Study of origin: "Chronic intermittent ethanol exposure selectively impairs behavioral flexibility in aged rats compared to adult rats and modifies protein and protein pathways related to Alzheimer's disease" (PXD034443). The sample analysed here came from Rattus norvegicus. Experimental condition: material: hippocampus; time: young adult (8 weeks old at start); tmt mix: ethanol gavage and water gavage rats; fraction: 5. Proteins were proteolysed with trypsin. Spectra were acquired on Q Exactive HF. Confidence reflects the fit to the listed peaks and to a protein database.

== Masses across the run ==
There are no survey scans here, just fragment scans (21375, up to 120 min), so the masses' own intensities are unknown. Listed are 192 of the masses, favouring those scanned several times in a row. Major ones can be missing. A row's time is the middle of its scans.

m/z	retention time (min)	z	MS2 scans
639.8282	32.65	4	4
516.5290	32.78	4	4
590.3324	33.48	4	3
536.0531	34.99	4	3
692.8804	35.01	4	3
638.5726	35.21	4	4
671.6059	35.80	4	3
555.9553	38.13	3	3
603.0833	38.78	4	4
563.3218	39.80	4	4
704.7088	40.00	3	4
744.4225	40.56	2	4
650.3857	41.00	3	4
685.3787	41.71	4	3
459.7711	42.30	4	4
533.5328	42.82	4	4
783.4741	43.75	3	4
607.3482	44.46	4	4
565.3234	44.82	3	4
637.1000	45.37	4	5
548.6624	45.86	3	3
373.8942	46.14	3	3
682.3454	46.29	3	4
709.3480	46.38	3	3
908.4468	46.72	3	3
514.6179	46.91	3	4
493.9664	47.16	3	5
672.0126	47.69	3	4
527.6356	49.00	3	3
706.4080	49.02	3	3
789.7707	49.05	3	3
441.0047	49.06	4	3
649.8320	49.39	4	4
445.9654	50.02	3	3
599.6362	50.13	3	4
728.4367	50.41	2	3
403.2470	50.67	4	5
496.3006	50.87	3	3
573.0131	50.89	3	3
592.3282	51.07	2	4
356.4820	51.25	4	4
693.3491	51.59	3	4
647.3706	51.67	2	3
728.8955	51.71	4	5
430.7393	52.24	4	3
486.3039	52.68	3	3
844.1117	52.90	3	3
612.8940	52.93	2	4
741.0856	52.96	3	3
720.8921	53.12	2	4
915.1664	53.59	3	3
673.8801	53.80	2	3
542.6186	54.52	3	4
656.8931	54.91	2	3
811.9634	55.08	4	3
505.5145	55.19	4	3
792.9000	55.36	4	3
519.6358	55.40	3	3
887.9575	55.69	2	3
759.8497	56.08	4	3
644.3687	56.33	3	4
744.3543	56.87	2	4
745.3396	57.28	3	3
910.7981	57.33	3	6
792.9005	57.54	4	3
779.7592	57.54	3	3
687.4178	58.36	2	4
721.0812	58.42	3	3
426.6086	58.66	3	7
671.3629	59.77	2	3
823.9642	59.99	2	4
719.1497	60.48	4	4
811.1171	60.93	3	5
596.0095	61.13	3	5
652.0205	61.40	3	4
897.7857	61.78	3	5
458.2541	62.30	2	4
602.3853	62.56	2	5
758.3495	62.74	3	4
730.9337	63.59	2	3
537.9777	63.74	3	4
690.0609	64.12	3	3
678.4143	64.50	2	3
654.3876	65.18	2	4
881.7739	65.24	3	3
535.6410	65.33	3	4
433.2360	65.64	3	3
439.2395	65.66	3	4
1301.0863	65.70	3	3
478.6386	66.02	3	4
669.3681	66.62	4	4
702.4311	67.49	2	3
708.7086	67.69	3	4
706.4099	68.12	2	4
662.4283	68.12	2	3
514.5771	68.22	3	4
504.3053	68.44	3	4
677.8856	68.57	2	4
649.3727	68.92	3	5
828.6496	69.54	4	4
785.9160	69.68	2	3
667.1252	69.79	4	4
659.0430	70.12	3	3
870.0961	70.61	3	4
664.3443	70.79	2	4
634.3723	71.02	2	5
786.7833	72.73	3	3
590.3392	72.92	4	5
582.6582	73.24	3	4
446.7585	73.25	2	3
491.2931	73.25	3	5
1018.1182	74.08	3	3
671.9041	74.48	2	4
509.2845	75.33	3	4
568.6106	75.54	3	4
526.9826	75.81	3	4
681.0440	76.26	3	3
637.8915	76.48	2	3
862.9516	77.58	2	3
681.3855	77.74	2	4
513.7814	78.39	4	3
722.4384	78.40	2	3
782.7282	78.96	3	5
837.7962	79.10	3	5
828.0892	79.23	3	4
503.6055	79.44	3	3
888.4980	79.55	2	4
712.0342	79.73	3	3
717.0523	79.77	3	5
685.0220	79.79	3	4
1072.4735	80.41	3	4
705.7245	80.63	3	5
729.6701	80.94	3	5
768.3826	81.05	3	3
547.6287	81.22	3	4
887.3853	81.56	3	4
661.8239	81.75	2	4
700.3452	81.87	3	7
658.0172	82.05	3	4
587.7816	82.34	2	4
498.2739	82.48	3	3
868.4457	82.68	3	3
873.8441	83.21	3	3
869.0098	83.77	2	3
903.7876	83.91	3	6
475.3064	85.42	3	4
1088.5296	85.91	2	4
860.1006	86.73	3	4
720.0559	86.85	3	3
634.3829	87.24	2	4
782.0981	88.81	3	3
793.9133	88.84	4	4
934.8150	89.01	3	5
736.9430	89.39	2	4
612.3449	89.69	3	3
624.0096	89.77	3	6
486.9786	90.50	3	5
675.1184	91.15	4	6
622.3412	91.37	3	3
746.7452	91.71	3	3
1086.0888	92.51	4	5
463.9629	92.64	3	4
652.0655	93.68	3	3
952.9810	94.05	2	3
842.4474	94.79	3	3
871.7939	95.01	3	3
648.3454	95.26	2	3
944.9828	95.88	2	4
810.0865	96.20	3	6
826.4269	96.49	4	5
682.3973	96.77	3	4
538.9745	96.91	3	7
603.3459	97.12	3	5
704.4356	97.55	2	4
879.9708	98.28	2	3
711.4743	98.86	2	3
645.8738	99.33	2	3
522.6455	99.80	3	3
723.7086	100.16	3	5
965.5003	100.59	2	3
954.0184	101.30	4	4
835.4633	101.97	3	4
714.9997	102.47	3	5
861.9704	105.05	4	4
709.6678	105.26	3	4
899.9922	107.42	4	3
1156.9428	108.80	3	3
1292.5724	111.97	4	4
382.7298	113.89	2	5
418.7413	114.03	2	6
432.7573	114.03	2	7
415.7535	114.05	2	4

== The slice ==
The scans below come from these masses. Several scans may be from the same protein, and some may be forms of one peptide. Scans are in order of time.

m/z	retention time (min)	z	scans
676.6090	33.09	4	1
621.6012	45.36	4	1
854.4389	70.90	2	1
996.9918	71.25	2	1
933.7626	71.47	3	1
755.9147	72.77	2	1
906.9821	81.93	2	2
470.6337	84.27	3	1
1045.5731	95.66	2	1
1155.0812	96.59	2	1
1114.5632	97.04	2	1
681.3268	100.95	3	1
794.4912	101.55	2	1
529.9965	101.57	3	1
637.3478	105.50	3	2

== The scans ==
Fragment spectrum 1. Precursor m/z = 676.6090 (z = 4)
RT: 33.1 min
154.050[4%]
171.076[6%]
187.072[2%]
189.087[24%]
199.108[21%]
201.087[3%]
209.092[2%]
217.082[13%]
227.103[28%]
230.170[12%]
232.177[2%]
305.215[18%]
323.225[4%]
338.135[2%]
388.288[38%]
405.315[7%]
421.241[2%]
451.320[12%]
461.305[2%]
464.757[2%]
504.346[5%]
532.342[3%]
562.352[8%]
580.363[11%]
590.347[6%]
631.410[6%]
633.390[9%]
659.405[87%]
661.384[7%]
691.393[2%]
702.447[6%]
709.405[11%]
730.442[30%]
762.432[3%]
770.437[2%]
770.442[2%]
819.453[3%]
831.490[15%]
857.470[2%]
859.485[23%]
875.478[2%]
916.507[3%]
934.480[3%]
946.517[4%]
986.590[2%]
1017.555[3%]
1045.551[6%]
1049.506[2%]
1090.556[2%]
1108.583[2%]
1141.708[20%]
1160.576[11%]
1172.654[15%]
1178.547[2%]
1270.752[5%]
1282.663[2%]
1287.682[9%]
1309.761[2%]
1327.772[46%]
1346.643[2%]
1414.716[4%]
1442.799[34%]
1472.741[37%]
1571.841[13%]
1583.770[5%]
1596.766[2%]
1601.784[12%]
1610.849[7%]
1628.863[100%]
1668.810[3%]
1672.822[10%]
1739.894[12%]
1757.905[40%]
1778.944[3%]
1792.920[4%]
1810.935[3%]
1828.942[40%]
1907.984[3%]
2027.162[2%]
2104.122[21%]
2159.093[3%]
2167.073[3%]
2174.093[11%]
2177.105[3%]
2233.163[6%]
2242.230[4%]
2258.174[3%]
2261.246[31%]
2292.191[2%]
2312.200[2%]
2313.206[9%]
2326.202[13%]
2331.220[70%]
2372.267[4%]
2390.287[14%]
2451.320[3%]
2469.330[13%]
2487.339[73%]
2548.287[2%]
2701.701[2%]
Peak identities: 451.320 (y1); 580.363 (y2); 709.405 (y3); 1141.708 (y4); 1270.752 (y5); 1327.772 (y6); 1442.799 (y7); 1571.841 (y8); 1628.863 (y9); 1757.905 (y10); 1828.942 (y11); 2261.246 (y12); 2390.287 (y13); 2487.339 (y14); 217.082 (b2); 875.478 (b5); 946.517 (b6); 562.352 (y2-H2O); 691.393 (y3-H2O); 1309.761 (y6-H2O); 1610.849 (y9-H2O); 1739.894 (y10-H2O); 1810.935 (y11-H2O); 2372.267 (y13-H2O); 2469.330 (y14-H2O); 857.470 (b5-H2O); 464.757 (b6-H2O^2+); 189.087 (a2); 187.072 (internal-EG); 199.108 (internal-EP-CO); 201.087 (internal-AE); 209.092 (internal-EP-H2O); 227.103 (internal-EP); 504.346 (internal-K(tmtpro)A); 633.390 (internal-EK(tmtpro)A); 659.405 (internal-PEK(tmtpro)); 730.442 (internal-PEK(tmtpro)A); 762.432 (internal-EK(tmtpro)AE); 859.485 (internal-PEK(tmtpro)AE); 916.507 (internal-PEK(tmtpro)AEG); 305.215 (intact tag)
Interpretation: SEPEK(tmtpro)AEGEDGEK(tmtpro)EEK(tmtpro) 99%

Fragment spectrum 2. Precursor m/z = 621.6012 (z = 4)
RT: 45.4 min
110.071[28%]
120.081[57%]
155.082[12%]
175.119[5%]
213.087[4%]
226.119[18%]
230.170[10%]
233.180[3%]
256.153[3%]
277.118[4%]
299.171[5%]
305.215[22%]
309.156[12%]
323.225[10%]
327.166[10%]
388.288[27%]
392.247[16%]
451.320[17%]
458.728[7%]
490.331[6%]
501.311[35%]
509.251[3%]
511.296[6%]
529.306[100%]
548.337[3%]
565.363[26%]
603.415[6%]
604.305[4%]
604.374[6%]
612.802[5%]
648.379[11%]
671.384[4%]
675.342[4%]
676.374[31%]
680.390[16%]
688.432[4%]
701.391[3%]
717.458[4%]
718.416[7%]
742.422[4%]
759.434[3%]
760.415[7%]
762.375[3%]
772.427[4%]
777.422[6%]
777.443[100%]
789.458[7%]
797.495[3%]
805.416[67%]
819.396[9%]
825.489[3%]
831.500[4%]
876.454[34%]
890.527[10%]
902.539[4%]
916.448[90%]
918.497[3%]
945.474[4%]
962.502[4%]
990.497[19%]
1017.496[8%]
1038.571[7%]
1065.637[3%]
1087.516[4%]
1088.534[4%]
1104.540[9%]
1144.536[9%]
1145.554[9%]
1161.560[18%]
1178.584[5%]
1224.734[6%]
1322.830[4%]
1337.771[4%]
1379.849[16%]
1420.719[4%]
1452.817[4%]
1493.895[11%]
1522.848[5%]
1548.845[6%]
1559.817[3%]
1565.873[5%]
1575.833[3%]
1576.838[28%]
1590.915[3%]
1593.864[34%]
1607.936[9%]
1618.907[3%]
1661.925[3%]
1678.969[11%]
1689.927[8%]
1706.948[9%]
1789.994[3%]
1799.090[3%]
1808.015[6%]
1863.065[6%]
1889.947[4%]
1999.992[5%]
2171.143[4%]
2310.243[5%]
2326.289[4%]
Peak identities: 451.320 (y1); 565.363 (y2); 680.390 (y3); 777.443 (y4); 890.527 (y5); 1322.830 (y6); 1379.849 (y7); 1493.895 (y8); 1607.936 (y9); 1678.969 (y10); 1808.015 (y11); 392.247 (b1); 529.306 (b2); 676.374 (b3); 805.416 (b4); 876.454 (b5); 990.497 (b6); 1104.540 (b7); 1161.560 (b8); 1593.864 (b9); 1706.948 (b10); 548.337 (y2-NH3); 759.434 (y4-H2O); 760.415 (y4-NH3); 1590.915 (y9-NH3); 1789.994 (y11-H2O); 511.296 (b2-H2O); 256.153 (b2-H2O^2+); 1087.516 (b7-NH3); 1144.536 (b8-NH3); 1576.838 (b9-NH3); 1689.927 (b10-NH3); 501.311 (a2); 648.379 (a3); 777.422 (a4); 962.502 (a6); 1565.873 (a9); 213.087 (internal-PD); 277.118 (internal-FE); 490.331 (internal-GK(tmtpro)); 603.415 (internal-GK(tmtpro)L); 604.374 (internal-NGK(tmtpro)); 717.458 (internal-NGK(tmtpro)L); 718.416 (internal-NNGK(tmtpro)); 110.071 (imm H); 120.081 (imm F); 305.215 (intact tag)
Interpretation: (tmtpro)-SHFEANNGK(tmtpro)LPDNK(tmtpro) 99%

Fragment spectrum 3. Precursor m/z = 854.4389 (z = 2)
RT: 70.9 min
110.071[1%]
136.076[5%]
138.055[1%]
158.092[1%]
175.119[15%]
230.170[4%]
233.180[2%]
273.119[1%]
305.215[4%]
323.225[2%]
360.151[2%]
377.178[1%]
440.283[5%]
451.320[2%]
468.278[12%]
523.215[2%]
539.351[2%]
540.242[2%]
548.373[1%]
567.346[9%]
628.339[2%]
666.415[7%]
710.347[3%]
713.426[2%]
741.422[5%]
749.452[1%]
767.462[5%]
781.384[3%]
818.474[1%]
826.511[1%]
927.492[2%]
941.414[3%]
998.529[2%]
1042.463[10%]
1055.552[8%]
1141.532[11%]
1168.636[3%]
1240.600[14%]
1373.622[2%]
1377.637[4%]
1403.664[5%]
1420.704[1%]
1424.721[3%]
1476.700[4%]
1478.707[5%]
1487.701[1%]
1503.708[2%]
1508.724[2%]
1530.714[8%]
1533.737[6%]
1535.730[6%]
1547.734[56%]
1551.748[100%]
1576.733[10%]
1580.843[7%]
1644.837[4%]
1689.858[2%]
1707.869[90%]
Peak identities: 175.119 (y1); 377.178 (y3); 540.242 (y4); 710.347 (y6); 781.384 (y7); 941.414 (y8); 1042.463 (y9); 1141.532 (y10); 1240.600 (y11); 468.278 (b1); 567.346 (b2); 666.415 (b3); 767.462 (b4); 927.492 (b5); 998.529 (b6); 1055.552 (b7); 1168.636 (b8); 158.092 (y1-NH3); 273.119 (y2-NH3); 360.151 (y3-NH3); 523.215 (y4-NH3); 749.452 (b4-H2O); 440.283 (a1); 539.351 (a2); 1707.869 (p); 136.076 (imm Y); 305.215 (intact tag)
Interpretation: (tmtpro)-YVVTC(cam)AGLYSDR 99%

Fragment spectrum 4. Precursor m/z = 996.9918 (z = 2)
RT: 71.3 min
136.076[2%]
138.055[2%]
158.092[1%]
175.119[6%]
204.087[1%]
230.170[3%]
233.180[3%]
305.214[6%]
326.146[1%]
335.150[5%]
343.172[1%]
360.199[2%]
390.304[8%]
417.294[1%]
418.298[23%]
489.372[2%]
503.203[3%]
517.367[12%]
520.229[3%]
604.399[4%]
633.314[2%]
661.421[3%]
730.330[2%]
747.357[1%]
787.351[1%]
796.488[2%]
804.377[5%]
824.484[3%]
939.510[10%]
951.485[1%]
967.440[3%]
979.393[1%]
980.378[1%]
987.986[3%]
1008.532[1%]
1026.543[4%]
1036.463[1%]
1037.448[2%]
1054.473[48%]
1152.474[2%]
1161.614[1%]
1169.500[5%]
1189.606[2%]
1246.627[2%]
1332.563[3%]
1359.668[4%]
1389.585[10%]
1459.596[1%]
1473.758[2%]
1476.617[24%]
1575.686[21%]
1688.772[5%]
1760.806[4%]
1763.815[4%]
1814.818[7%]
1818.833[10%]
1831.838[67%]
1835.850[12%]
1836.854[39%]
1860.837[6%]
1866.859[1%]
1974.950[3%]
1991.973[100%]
Peak identities: 175.119 (y1); 360.199 (y3); 520.229 (y4); 633.314 (y5); 747.357 (y6); 804.377 (y7); 967.440 (y8); 1054.473 (y9); 1169.500 (y10); 1332.563 (y11); 1389.585 (y12); 1476.617 (y13); 1575.686 (y14); 418.298 (b1); 517.367 (b2); 604.399 (b3); 661.421 (b4); 824.484 (b5); 939.510 (b6); 1026.543 (b7); 1189.606 (b8); 1246.627 (b9); 1473.758 (b11); 158.092 (y1-NH3); 343.172 (y3-NH3); 503.203 (y4-NH3); 730.330 (y6-NH3); 787.351 (y7-NH3); 1036.463 (y9-H2O); 1037.448 (y9-NH3); 1152.474 (y10-NH3); 1459.596 (y13-NH3); 1008.532 (b7-H2O); 390.304 (a1); 489.372 (a2); 796.488 (a5); 1161.614 (a8); 987.986 (p-H2O^2+); 136.076 (imm Y); 305.214 (intact tag)
Interpretation: (tmtpro)-LVSGYDSYGNIC(cam)GQR 99%

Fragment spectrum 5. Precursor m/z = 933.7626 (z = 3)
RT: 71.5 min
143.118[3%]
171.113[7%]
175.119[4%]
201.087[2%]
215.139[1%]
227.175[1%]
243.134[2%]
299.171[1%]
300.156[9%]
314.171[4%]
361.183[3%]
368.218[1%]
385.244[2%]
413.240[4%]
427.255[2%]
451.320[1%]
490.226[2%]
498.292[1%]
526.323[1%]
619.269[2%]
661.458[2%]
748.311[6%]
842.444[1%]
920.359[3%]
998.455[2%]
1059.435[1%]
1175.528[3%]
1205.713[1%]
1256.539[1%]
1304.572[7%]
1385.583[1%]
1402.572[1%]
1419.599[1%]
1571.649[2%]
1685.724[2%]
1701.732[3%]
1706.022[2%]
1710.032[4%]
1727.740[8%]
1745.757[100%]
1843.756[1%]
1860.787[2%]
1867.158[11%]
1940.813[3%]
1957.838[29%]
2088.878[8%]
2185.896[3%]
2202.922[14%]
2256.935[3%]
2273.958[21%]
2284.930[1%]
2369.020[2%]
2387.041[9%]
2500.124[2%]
Peak identities: 175.119 (y1); 361.183 (y3); 490.226 (y4); 619.269 (y5); 748.311 (y6); 920.359 (y8); 1175.528 (y10); 1304.572 (y11); 1419.599 (y12); 1745.757 (y15); 1860.787 (y16); 1957.838 (y17); 2088.878 (y18); 2202.922 (y19); 2273.958 (y20); 2387.041 (y21); 2500.124 (y22); 171.113 (b2); 300.156 (b3); 413.240 (b4); 526.323 (b5); 842.444 (b8); 1059.435 (y9-NH3); 1402.572 (y12-NH3); 1727.740 (y15-H2O); 1843.756 (y16-NH3); 1940.813 (y17-NH3); 2185.896 (y19-NH3); 2256.935 (y20-NH3); 2369.020 (y21-H2O); 143.118 (a2); 385.244 (a4); 201.087 (internal-AE); 215.139 (internal-EL-CO); 227.175 (internal-LL); 243.134 (internal-EL); 299.171 (internal-LAN); 314.171 (internal-AEL); 427.255 (internal-AELL)
Interpretation: VAELLANMPDPTQDEVRGDEEEGER 99%

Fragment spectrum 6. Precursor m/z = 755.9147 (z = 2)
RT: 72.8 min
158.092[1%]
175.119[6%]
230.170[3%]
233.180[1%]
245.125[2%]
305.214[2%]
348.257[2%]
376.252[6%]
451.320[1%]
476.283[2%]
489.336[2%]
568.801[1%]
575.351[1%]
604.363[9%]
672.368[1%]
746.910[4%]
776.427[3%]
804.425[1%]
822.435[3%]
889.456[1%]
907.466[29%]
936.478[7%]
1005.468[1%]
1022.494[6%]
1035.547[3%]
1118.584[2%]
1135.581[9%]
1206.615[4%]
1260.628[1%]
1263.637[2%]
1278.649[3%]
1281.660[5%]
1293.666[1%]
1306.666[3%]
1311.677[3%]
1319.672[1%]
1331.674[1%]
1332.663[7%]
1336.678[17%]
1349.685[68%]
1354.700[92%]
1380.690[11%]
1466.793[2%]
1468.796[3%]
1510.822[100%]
Peak identities: 175.119 (y1); 476.283 (y4); 575.351 (y5); 776.427 (y7); 907.466 (y8); 1022.494 (y9); 1135.581 (y10); 376.252 (b1); 489.336 (b2); 604.363 (b3); 822.435 (b5); 936.478 (b6); 1035.547 (b7); 158.092 (y1-NH3); 245.125 (y2-NH3); 672.368 (y6-NH3); 889.456 (y8-H2O); 1005.468 (y9-NH3); 804.425 (b5-H2O); 1118.584 (b8-H2O); 1319.672 (b10-NH3); 348.257 (a1); 746.910 (p-H2O^2+); 1510.822 (p); 305.214 (intact tag)
Interpretation: (tmtpro)-AIDMSNVTLSR 99%

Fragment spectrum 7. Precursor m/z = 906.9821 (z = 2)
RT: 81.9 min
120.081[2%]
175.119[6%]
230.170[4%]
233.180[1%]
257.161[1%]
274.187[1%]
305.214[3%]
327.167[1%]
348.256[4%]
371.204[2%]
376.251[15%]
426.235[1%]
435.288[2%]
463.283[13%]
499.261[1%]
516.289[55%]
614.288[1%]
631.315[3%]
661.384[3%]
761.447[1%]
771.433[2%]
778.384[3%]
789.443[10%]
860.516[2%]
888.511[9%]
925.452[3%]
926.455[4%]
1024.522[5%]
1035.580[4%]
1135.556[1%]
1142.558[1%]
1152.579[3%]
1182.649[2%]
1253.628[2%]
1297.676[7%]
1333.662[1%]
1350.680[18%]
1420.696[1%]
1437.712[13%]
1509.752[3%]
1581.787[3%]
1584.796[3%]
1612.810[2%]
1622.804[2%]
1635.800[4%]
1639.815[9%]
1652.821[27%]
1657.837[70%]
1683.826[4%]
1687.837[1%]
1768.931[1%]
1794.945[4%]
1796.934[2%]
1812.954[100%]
Peak identities: 175.119 (y1); 274.187 (y2); 516.289 (y5); 631.315 (y6); 778.384 (y7); 925.452 (y8); 1024.522 (y9); 1152.579 (y10); 1253.628 (y11); 1350.680 (y12); 1437.712 (y13); 376.251 (b1); 463.283 (b2); 661.384 (b4); 789.443 (b5); 888.511 (b6); 1035.580 (b7); 1182.649 (b8); 1297.676 (b9); 257.161 (y2-NH3); 371.204 (y3-NH3); 499.261 (y5-NH3); 614.288 (y6-NH3); 1135.556 (y10-NH3); 1333.662 (y12-NH3); 1420.696 (y13-NH3); 771.433 (b5-H2O); 348.256 (a1); 435.288 (a2); 761.447 (a5); 860.516 (a6); 1812.954 (p); 327.167 (internal-PTQ); 426.235 (internal-PTQV); 120.081 (imm F); 305.214 (intact tag)
Interpretation: (tmtpro)-ASPTQVFFDGANVR 99%

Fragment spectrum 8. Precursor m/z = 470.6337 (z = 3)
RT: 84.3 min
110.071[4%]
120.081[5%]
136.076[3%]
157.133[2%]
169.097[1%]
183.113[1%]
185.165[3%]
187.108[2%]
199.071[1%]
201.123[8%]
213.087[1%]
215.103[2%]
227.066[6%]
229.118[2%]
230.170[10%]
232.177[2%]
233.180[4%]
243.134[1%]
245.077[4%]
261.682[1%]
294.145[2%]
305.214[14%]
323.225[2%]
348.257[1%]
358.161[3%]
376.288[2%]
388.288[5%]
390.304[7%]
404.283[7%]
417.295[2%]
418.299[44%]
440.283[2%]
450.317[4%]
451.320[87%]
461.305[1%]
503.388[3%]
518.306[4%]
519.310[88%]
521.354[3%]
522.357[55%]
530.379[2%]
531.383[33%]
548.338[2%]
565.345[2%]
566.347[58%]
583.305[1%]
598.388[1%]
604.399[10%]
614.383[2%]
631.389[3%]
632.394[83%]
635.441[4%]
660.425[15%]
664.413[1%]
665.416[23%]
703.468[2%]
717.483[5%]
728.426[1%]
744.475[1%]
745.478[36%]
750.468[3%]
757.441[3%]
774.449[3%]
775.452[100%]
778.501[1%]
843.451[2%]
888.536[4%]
Peak identities: 451.320 (y1); 522.357 (y2); 261.682 (y2^2+); 635.441 (y3); 750.468 (y4); 418.299 (b1); 531.383 (b2); 660.425 (b3); 775.452 (b4); 888.536 (b5); 757.441 (b4-H2O); 390.304 (a1); 503.388 (a2); 201.123 (internal-DL-CO); 227.066 (internal-ED-H2O); 229.118 (internal-DL); 243.134 (internal-IE); 245.077 (internal-ED); 358.161 (internal-IED); 305.214 (intact tag)
Interpretation: (tmtpro)-LIEDLAK(tmtpro) 90%
Probably mixed in: (tmtpro)-VDILVDK(tmtpro)/3 at m/z 470.63, with 519.310 (b2); 566.347 (y2); 632.394 (b3); 665.416 (y3); 745.478 (b4); 778.501 (y4)

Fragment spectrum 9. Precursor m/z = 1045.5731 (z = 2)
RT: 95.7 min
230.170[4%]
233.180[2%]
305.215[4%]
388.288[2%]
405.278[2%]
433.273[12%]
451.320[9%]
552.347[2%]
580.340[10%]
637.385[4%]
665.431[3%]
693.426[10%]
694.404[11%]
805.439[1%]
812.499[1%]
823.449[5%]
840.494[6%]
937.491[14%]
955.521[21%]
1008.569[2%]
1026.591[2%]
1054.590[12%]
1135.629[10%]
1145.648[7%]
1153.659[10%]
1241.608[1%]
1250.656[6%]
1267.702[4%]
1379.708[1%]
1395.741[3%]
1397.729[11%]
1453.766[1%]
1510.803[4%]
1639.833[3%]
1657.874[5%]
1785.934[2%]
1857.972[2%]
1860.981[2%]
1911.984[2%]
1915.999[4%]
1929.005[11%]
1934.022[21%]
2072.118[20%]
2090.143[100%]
Peak identities: 451.320 (y1); 637.385 (y3); 694.404 (y4); 823.449 (y5); 937.491 (y6); 1135.629 (y8); 1250.656 (y9); 1397.729 (y10); 1657.874 (y12); 433.273 (b1); 580.340 (b2); 693.426 (b3); 840.494 (b4); 955.521 (b5); 1054.590 (b6); 1153.659 (b7); 1267.702 (b8); 1453.766 (b10); 1639.833 (b12); 805.439 (y5-H2O); 1379.708 (b9-NH3); 405.278 (a1); 552.347 (a2); 665.431 (a3); 812.499 (a4); 1026.591 (a6); 2090.143 (p); 305.215 (intact tag)
Interpretation: (tmtpro)-QFIFDVVNEGGEK(tmtpro) 99%

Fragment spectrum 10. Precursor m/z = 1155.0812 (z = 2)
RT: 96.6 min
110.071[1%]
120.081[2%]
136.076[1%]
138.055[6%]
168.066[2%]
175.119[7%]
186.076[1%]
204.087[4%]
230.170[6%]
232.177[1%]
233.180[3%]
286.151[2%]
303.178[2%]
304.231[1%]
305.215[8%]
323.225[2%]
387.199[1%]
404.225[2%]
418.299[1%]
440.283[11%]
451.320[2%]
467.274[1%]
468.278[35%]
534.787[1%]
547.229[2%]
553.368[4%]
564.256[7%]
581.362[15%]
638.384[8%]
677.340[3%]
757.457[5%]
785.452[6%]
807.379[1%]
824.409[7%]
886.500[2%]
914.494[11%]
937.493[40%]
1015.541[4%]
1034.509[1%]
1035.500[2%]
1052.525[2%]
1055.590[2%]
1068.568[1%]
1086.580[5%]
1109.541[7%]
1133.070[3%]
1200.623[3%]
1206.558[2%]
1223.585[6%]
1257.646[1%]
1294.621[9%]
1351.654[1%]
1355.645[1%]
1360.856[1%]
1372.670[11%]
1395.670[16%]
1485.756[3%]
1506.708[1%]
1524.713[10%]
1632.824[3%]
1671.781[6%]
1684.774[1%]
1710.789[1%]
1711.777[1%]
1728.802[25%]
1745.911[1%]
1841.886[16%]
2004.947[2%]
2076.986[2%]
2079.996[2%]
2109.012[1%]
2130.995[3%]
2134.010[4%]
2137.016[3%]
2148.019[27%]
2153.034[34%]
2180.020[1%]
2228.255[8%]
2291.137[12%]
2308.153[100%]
Peak identities: 175.119 (y1); 303.178 (y2); 404.225 (y3); 564.256 (y4); 677.340 (y5); 824.409 (y6); 937.493 (y7); 1052.525 (y8); 1109.541 (y9); 1223.585 (y10); 1294.621 (y11); 1395.670 (y12); 1524.713 (y13); 1671.781 (y14); 1728.802 (y15); 1841.886 (y16); 468.278 (b1); 581.362 (b2); 638.384 (b3); 785.452 (b4); 914.494 (b5); 1015.541 (b6); 1086.580 (b7); 1200.623 (b8); 1257.646 (b9); 1372.670 (b10); 1485.756 (b11); 1632.824 (b12); 1745.911 (b13); 286.151 (y2-NH3); 387.199 (y3-NH3); 547.229 (y4-NH3); 807.379 (y6-NH3); 1034.509 (y8-H2O); 1035.500 (y8-NH3); 1206.558 (y10-NH3); 1506.708 (y13-H2O); 1710.789 (y15-H2O); 1711.777 (y15-NH3); 1068.568 (b7-H2O); 1355.645 (b10-NH3); 440.283 (a1); 553.368 (a2); 757.457 (a4); 886.500 (a5); 120.081 (imm F); 136.076 (imm Y); 305.215 (intact tag)
Interpretation: (tmtpro)-YIGFETANGDIFIC(cam)TQR 99%

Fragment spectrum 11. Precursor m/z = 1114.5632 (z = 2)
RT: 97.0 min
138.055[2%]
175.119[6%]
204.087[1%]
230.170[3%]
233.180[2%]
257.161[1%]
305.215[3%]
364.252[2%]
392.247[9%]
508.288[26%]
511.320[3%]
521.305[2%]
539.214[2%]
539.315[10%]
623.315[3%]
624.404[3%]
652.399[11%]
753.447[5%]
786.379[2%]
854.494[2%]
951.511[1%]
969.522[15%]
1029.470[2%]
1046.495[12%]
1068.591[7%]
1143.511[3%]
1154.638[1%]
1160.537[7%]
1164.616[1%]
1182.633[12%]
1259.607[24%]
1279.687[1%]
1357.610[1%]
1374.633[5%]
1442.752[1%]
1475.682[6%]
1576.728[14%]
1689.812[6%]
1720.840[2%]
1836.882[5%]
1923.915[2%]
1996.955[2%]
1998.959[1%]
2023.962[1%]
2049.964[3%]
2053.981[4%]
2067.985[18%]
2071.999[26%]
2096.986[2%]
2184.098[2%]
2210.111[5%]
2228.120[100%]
Peak identities: 175.119 (y1); 508.288 (y4); 623.315 (y5); 786.379 (y6); 1046.495 (y8); 1160.537 (y9); 1259.607 (y10); 1374.633 (y11); 1475.682 (y12); 1576.728 (y13); 1689.812 (y14); 1836.882 (y15); 392.247 (b1); 539.315 (b2); 652.399 (b3); 753.447 (b4); 854.494 (b5); 969.522 (b6); 1068.591 (b7); 1182.633 (b8); 1279.687 (b9); 1442.752 (b10); 1720.840 (b12); 257.161 (y2-NH3); 1029.470 (y8-NH3); 1143.511 (y9-NH3); 1357.610 (y11-NH3); 521.305 (b2-H2O); 951.511 (b6-H2O); 1164.616 (b8-H2O); 364.252 (a1); 511.320 (a2); 624.404 (a3); 1154.638 (a8); 2228.120 (p); 539.214 (internal-PYYD); 305.215 (intact tag)
Interpretation: (tmtpro)-SFITTDVNPYYDSFVR 99%

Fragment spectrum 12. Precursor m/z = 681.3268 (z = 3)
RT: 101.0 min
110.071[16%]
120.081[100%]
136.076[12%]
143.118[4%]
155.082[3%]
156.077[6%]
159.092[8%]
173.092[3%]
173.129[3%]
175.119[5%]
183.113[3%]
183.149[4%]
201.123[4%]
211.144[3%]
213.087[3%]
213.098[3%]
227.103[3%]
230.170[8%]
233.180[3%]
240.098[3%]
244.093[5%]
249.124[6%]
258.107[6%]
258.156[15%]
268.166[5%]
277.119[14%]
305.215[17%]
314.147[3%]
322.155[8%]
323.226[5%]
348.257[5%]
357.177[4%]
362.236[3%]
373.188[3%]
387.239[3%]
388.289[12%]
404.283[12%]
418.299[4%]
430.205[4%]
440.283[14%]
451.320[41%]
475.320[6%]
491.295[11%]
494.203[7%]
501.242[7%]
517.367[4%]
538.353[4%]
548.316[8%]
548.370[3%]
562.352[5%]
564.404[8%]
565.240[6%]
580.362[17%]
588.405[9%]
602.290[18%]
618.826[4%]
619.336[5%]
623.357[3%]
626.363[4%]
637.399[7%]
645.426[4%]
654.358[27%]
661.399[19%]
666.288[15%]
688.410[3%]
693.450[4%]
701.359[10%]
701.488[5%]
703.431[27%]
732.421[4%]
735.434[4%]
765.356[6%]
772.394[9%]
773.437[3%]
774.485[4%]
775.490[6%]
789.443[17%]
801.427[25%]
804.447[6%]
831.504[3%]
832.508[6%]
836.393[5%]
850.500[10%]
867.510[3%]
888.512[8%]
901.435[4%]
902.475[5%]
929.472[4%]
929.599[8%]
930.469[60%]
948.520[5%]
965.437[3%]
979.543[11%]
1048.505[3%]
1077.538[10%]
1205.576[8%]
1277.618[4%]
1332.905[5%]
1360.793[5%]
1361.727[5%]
Peak identities: 175.119 (y1); 322.155 (y2); 494.203 (y4); 565.240 (y5); 666.288 (y6); 765.356 (y7); 836.393 (y8); 965.437 (y9); 491.295 (b1); 654.358 (b2); 801.427 (b3); 930.469 (b4); 1077.538 (b5); 1277.618 (b7); 258.156 (y2-CH4SO); 430.205 (y4-CH4SO); 501.242 (y5-CH4SO); 602.290 (y6-CH4SO); 701.359 (y7-CH4SO); 772.394 (y8-CH4SO); 901.435 (y9-CH4SO); 1048.505 (y10-CH4SO); 626.363 (a2); 773.437 (a3); 902.475 (a4); 244.093 (internal-AGD); 120.081 (imm F); 136.076 (imm Y); 159.092 (imm W); 305.215 (intact tag)
Interpretation: (tmtpro)-WYFEFEAVTAGDM(ox)R 99%

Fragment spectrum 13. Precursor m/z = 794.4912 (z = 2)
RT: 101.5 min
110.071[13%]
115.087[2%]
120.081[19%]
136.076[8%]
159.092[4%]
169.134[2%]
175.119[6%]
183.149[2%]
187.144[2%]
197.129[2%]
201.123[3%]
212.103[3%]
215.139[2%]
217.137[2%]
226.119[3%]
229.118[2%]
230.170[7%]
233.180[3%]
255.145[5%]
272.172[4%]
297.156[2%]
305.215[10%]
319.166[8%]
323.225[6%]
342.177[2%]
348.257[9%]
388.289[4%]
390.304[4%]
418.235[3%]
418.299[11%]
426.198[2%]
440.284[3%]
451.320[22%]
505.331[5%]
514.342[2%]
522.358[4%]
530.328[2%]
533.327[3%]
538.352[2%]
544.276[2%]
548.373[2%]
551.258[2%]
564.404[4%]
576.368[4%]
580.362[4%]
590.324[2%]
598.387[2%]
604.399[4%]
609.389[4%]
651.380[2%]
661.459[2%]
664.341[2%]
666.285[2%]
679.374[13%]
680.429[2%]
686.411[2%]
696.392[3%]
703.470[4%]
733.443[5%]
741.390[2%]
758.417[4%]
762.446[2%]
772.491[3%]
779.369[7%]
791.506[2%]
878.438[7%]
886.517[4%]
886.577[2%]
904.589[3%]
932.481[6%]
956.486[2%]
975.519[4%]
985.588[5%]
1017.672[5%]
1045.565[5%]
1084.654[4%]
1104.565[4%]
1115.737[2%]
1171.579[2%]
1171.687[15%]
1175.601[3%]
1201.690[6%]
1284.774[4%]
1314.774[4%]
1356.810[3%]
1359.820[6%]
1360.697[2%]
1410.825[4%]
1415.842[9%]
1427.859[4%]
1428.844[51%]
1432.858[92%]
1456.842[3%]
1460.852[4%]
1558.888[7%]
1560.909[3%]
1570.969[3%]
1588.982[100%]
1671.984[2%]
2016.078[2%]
Peak identities: 175.119 (y1); 272.172 (y2); 418.299 (b1); 505.331 (b2); 604.399 (b3); 703.470 (b4); 1115.737 (b8); 255.145 (y2-NH3); 342.177 (y3-NH3); 533.327 (y10-H2O^2+); 772.491 (b5-H2O); 390.304 (a1); 305.215 (intact tag)
Interpretation: (tmtpro)-LSVVSLLVNSPR 90%

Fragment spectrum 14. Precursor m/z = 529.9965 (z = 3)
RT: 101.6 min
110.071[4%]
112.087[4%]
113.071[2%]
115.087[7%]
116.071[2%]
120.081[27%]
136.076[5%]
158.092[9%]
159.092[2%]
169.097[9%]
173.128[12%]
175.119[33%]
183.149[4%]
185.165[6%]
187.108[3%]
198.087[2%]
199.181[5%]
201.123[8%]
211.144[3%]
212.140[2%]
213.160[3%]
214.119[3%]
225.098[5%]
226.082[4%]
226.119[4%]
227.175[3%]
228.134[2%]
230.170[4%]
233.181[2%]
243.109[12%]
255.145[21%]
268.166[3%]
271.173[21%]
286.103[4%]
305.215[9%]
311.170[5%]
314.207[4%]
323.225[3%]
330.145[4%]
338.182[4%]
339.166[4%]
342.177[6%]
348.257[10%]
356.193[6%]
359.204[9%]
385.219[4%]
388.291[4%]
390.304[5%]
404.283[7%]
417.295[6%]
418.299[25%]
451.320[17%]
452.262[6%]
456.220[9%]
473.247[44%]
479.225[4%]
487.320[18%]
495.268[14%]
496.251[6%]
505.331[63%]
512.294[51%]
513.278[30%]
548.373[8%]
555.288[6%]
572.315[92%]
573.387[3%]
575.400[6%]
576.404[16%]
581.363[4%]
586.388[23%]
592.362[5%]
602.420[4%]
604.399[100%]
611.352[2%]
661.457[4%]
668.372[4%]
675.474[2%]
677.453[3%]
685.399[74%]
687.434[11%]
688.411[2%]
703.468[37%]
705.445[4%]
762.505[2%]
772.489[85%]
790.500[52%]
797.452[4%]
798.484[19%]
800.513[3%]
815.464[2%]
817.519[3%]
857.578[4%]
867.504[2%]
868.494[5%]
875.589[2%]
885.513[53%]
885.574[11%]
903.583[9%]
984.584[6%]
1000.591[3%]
Same neutral mass as scan 13, at another charge and at about the same time. Shared peaks include scan 13's b1, b2, b3, b4 and y1.
Peak identities: 175.119 (y1); 359.204 (y3); 473.247 (y4); 572.315 (y5); 685.399 (y6); 798.484 (y7); 885.513 (y8); 984.584 (y9); 418.299 (b1); 505.331 (b2); 604.399 (b3); 703.468 (b4); 790.500 (b5); 903.583 (b6); 158.092 (y1-NH3); 255.145 (y2-NH3); 342.177 (y3-NH3); 456.220 (y4-NH3); 555.288 (y5-NH3); 668.372 (y6-NH3); 867.504 (y8-H2O); 868.494 (y8-NH3); 487.320 (b2-H2O); 586.388 (b3-H2O); 772.489 (b5-H2O); 885.574 (b6-H2O); 390.304 (a1); 576.404 (a3); 675.474 (a4); 762.505 (a5); 875.589 (a6); 169.097 (internal-SV-H2O); 173.128 (internal-SL-CO); 185.165 (internal-LV-CO); 187.108 (internal-SV); 199.181 (internal-LL-CO); 201.123 (internal-SL); 213.160 (internal-LV); 214.119 (internal-VN); 227.175 (internal-LL); 314.207 (internal-SLL); 112.087 (imm R-NH3); 305.215 (intact tag)
Interpretation: (tmtpro)-LSVVSLLVNSPR 99%

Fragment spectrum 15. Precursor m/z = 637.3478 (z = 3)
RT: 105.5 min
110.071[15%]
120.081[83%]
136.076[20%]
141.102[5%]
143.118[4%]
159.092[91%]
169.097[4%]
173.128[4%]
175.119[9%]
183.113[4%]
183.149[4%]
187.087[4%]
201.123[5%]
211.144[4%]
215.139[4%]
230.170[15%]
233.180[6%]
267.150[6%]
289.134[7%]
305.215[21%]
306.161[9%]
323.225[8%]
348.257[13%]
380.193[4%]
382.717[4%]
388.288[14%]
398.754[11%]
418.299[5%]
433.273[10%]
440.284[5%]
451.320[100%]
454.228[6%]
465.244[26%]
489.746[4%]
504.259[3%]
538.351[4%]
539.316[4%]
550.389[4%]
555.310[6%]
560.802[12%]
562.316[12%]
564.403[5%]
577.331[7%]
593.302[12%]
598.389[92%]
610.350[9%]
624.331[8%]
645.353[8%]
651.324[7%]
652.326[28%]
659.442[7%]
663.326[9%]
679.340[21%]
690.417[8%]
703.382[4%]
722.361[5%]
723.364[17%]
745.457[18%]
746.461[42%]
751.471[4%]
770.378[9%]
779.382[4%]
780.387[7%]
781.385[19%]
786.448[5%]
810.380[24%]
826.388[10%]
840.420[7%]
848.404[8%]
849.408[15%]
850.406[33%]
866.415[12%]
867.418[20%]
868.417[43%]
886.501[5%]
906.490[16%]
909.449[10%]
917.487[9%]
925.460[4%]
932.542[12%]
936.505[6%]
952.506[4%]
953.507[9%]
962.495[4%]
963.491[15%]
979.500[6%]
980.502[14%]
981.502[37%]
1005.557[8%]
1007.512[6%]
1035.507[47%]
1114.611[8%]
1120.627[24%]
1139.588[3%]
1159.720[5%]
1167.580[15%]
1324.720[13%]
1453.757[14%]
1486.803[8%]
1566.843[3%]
Peak identities: 451.320 (y1); 598.389 (y2); 745.457 (y3); 465.244 (b1); 651.324 (b2); 722.361 (b3); 779.382 (b4); 866.415 (b5); 979.500 (b6); 848.404 (b5-H2O); 120.081 (imm F); 159.092 (imm W); 305.215 (intact tag)
Interpretation: (tmtpro)-C(cam)WAGSLWFFK(tmtpro) 99%

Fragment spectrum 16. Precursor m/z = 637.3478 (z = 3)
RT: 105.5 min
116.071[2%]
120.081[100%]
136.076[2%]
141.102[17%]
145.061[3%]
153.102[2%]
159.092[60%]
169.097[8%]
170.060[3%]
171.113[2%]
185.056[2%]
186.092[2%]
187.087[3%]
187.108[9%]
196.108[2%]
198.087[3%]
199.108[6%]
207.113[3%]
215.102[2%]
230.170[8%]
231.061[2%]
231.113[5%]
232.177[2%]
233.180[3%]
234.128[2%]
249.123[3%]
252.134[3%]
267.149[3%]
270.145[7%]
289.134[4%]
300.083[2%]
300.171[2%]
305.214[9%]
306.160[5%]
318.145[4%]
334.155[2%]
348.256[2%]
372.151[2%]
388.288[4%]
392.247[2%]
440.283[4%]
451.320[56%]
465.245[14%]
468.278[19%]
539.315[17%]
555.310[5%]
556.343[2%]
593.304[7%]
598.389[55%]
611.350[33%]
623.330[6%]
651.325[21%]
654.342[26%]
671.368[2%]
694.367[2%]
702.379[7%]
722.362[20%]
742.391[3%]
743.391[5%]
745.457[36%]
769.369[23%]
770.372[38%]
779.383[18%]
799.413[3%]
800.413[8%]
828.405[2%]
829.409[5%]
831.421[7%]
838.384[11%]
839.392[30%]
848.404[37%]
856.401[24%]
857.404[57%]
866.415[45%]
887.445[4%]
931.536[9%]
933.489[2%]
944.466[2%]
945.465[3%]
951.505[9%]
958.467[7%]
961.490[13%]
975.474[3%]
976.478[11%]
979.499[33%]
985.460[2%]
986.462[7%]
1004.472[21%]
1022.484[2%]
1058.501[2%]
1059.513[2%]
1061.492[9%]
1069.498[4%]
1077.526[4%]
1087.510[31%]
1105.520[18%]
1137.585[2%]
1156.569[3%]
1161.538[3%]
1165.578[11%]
Same precursor as scan 15 and at about the same time. Shared peaks include scan 15's b2, b3, b4, b5, b6, y1, y2 and y3.
Peak identities: 451.320 (y1); 598.389 (y2); 745.457 (y3); 931.536 (y4); 465.245 (b1); 651.325 (b2); 722.362 (b3); 779.383 (b4); 866.415 (b5); 979.499 (b6); 1165.578 (b7); 848.404 (b5-H2O); 961.490 (b6-H2O); 623.330 (a2); 694.367 (a3); 951.505 (a6); 1137.585 (a7); 145.061 (internal-GS); 300.171 (internal-LW); 306.160 (internal-WF-CO); 334.155 (internal-WF); 120.081 (imm F); 159.092 (imm W); 305.214 (intact tag)
Interpretation: (tmtpro)-C(cam)WAGSLWFFK(tmtpro) 99%

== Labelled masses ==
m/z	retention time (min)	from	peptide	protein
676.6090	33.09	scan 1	SEPEK(tmtpro)AEGEDGEK(tmtpro)EEK(tmtpro)	Ryr2
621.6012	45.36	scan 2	(tmtpro)-SHFEANNGK(tmtpro)LPDNK(tmtpro)	Lars1
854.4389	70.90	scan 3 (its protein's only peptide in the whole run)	(tmtpro)-YVVTC(cam)AGLYSDR	L2hgdh (rests on one peptide)
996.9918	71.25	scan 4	(tmtpro)-LVSGYDSYGNIC(cam)GQR	Slc44a1
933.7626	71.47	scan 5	VAELLANMPDPTQDEVRGDEEEGER	Ryr2
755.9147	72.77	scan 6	(tmtpro)-AIDMSNVTLSR	Ryr2
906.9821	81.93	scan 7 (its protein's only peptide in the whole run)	(tmtpro)-ASPTQVFFDGANVR	Atp5f1d (rests on one peptide)
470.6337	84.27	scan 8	(tmtpro)-LIEDLAK(tmtpro)	Ryr2
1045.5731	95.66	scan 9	(tmtpro)-QFIFDVVNEGGEK(tmtpro)	Ryr2
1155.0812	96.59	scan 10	(tmtpro)-YIGFETANGDIFIC(cam)TQR	Lars1
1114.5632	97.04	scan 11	(tmtpro)-SFITTDVNPYYDSFVR	Lars1
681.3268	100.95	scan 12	(tmtpro)-WYFEFEAVTAGDM(ox)R	Ryr2
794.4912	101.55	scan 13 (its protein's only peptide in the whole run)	(tmtpro)-LSVVSLLVNSPR	Man2a2 (rests on one peptide)
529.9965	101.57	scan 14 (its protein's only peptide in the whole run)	(tmtpro)-LSVVSLLVNSPR	Man2a2 (rests on one peptide)
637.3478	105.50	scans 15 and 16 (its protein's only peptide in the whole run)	(tmtpro)-C(cam)WAGSLWFFK(tmtpro)	Wdr77 (rests on one peptide)

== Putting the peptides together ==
- Scans 1, 5, 6, 8, 9 and 12: 6 peptides of Ryanodine receptor 2 (Ryr2, B0LPN4). These scans cover residues 1094-1107, 2817-2827, 3620-3626, 4159-4171, 4315-4339 and 4424-4439 of its 4955 residues.
- Scans 2, 10 and 11: 3 peptides of Leucine--tRNA ligase, cytoplasmic (Lars1, Q5PPJ6). These scans cover residues 206-221, 315-331 and 959-972 of its 1178 residues.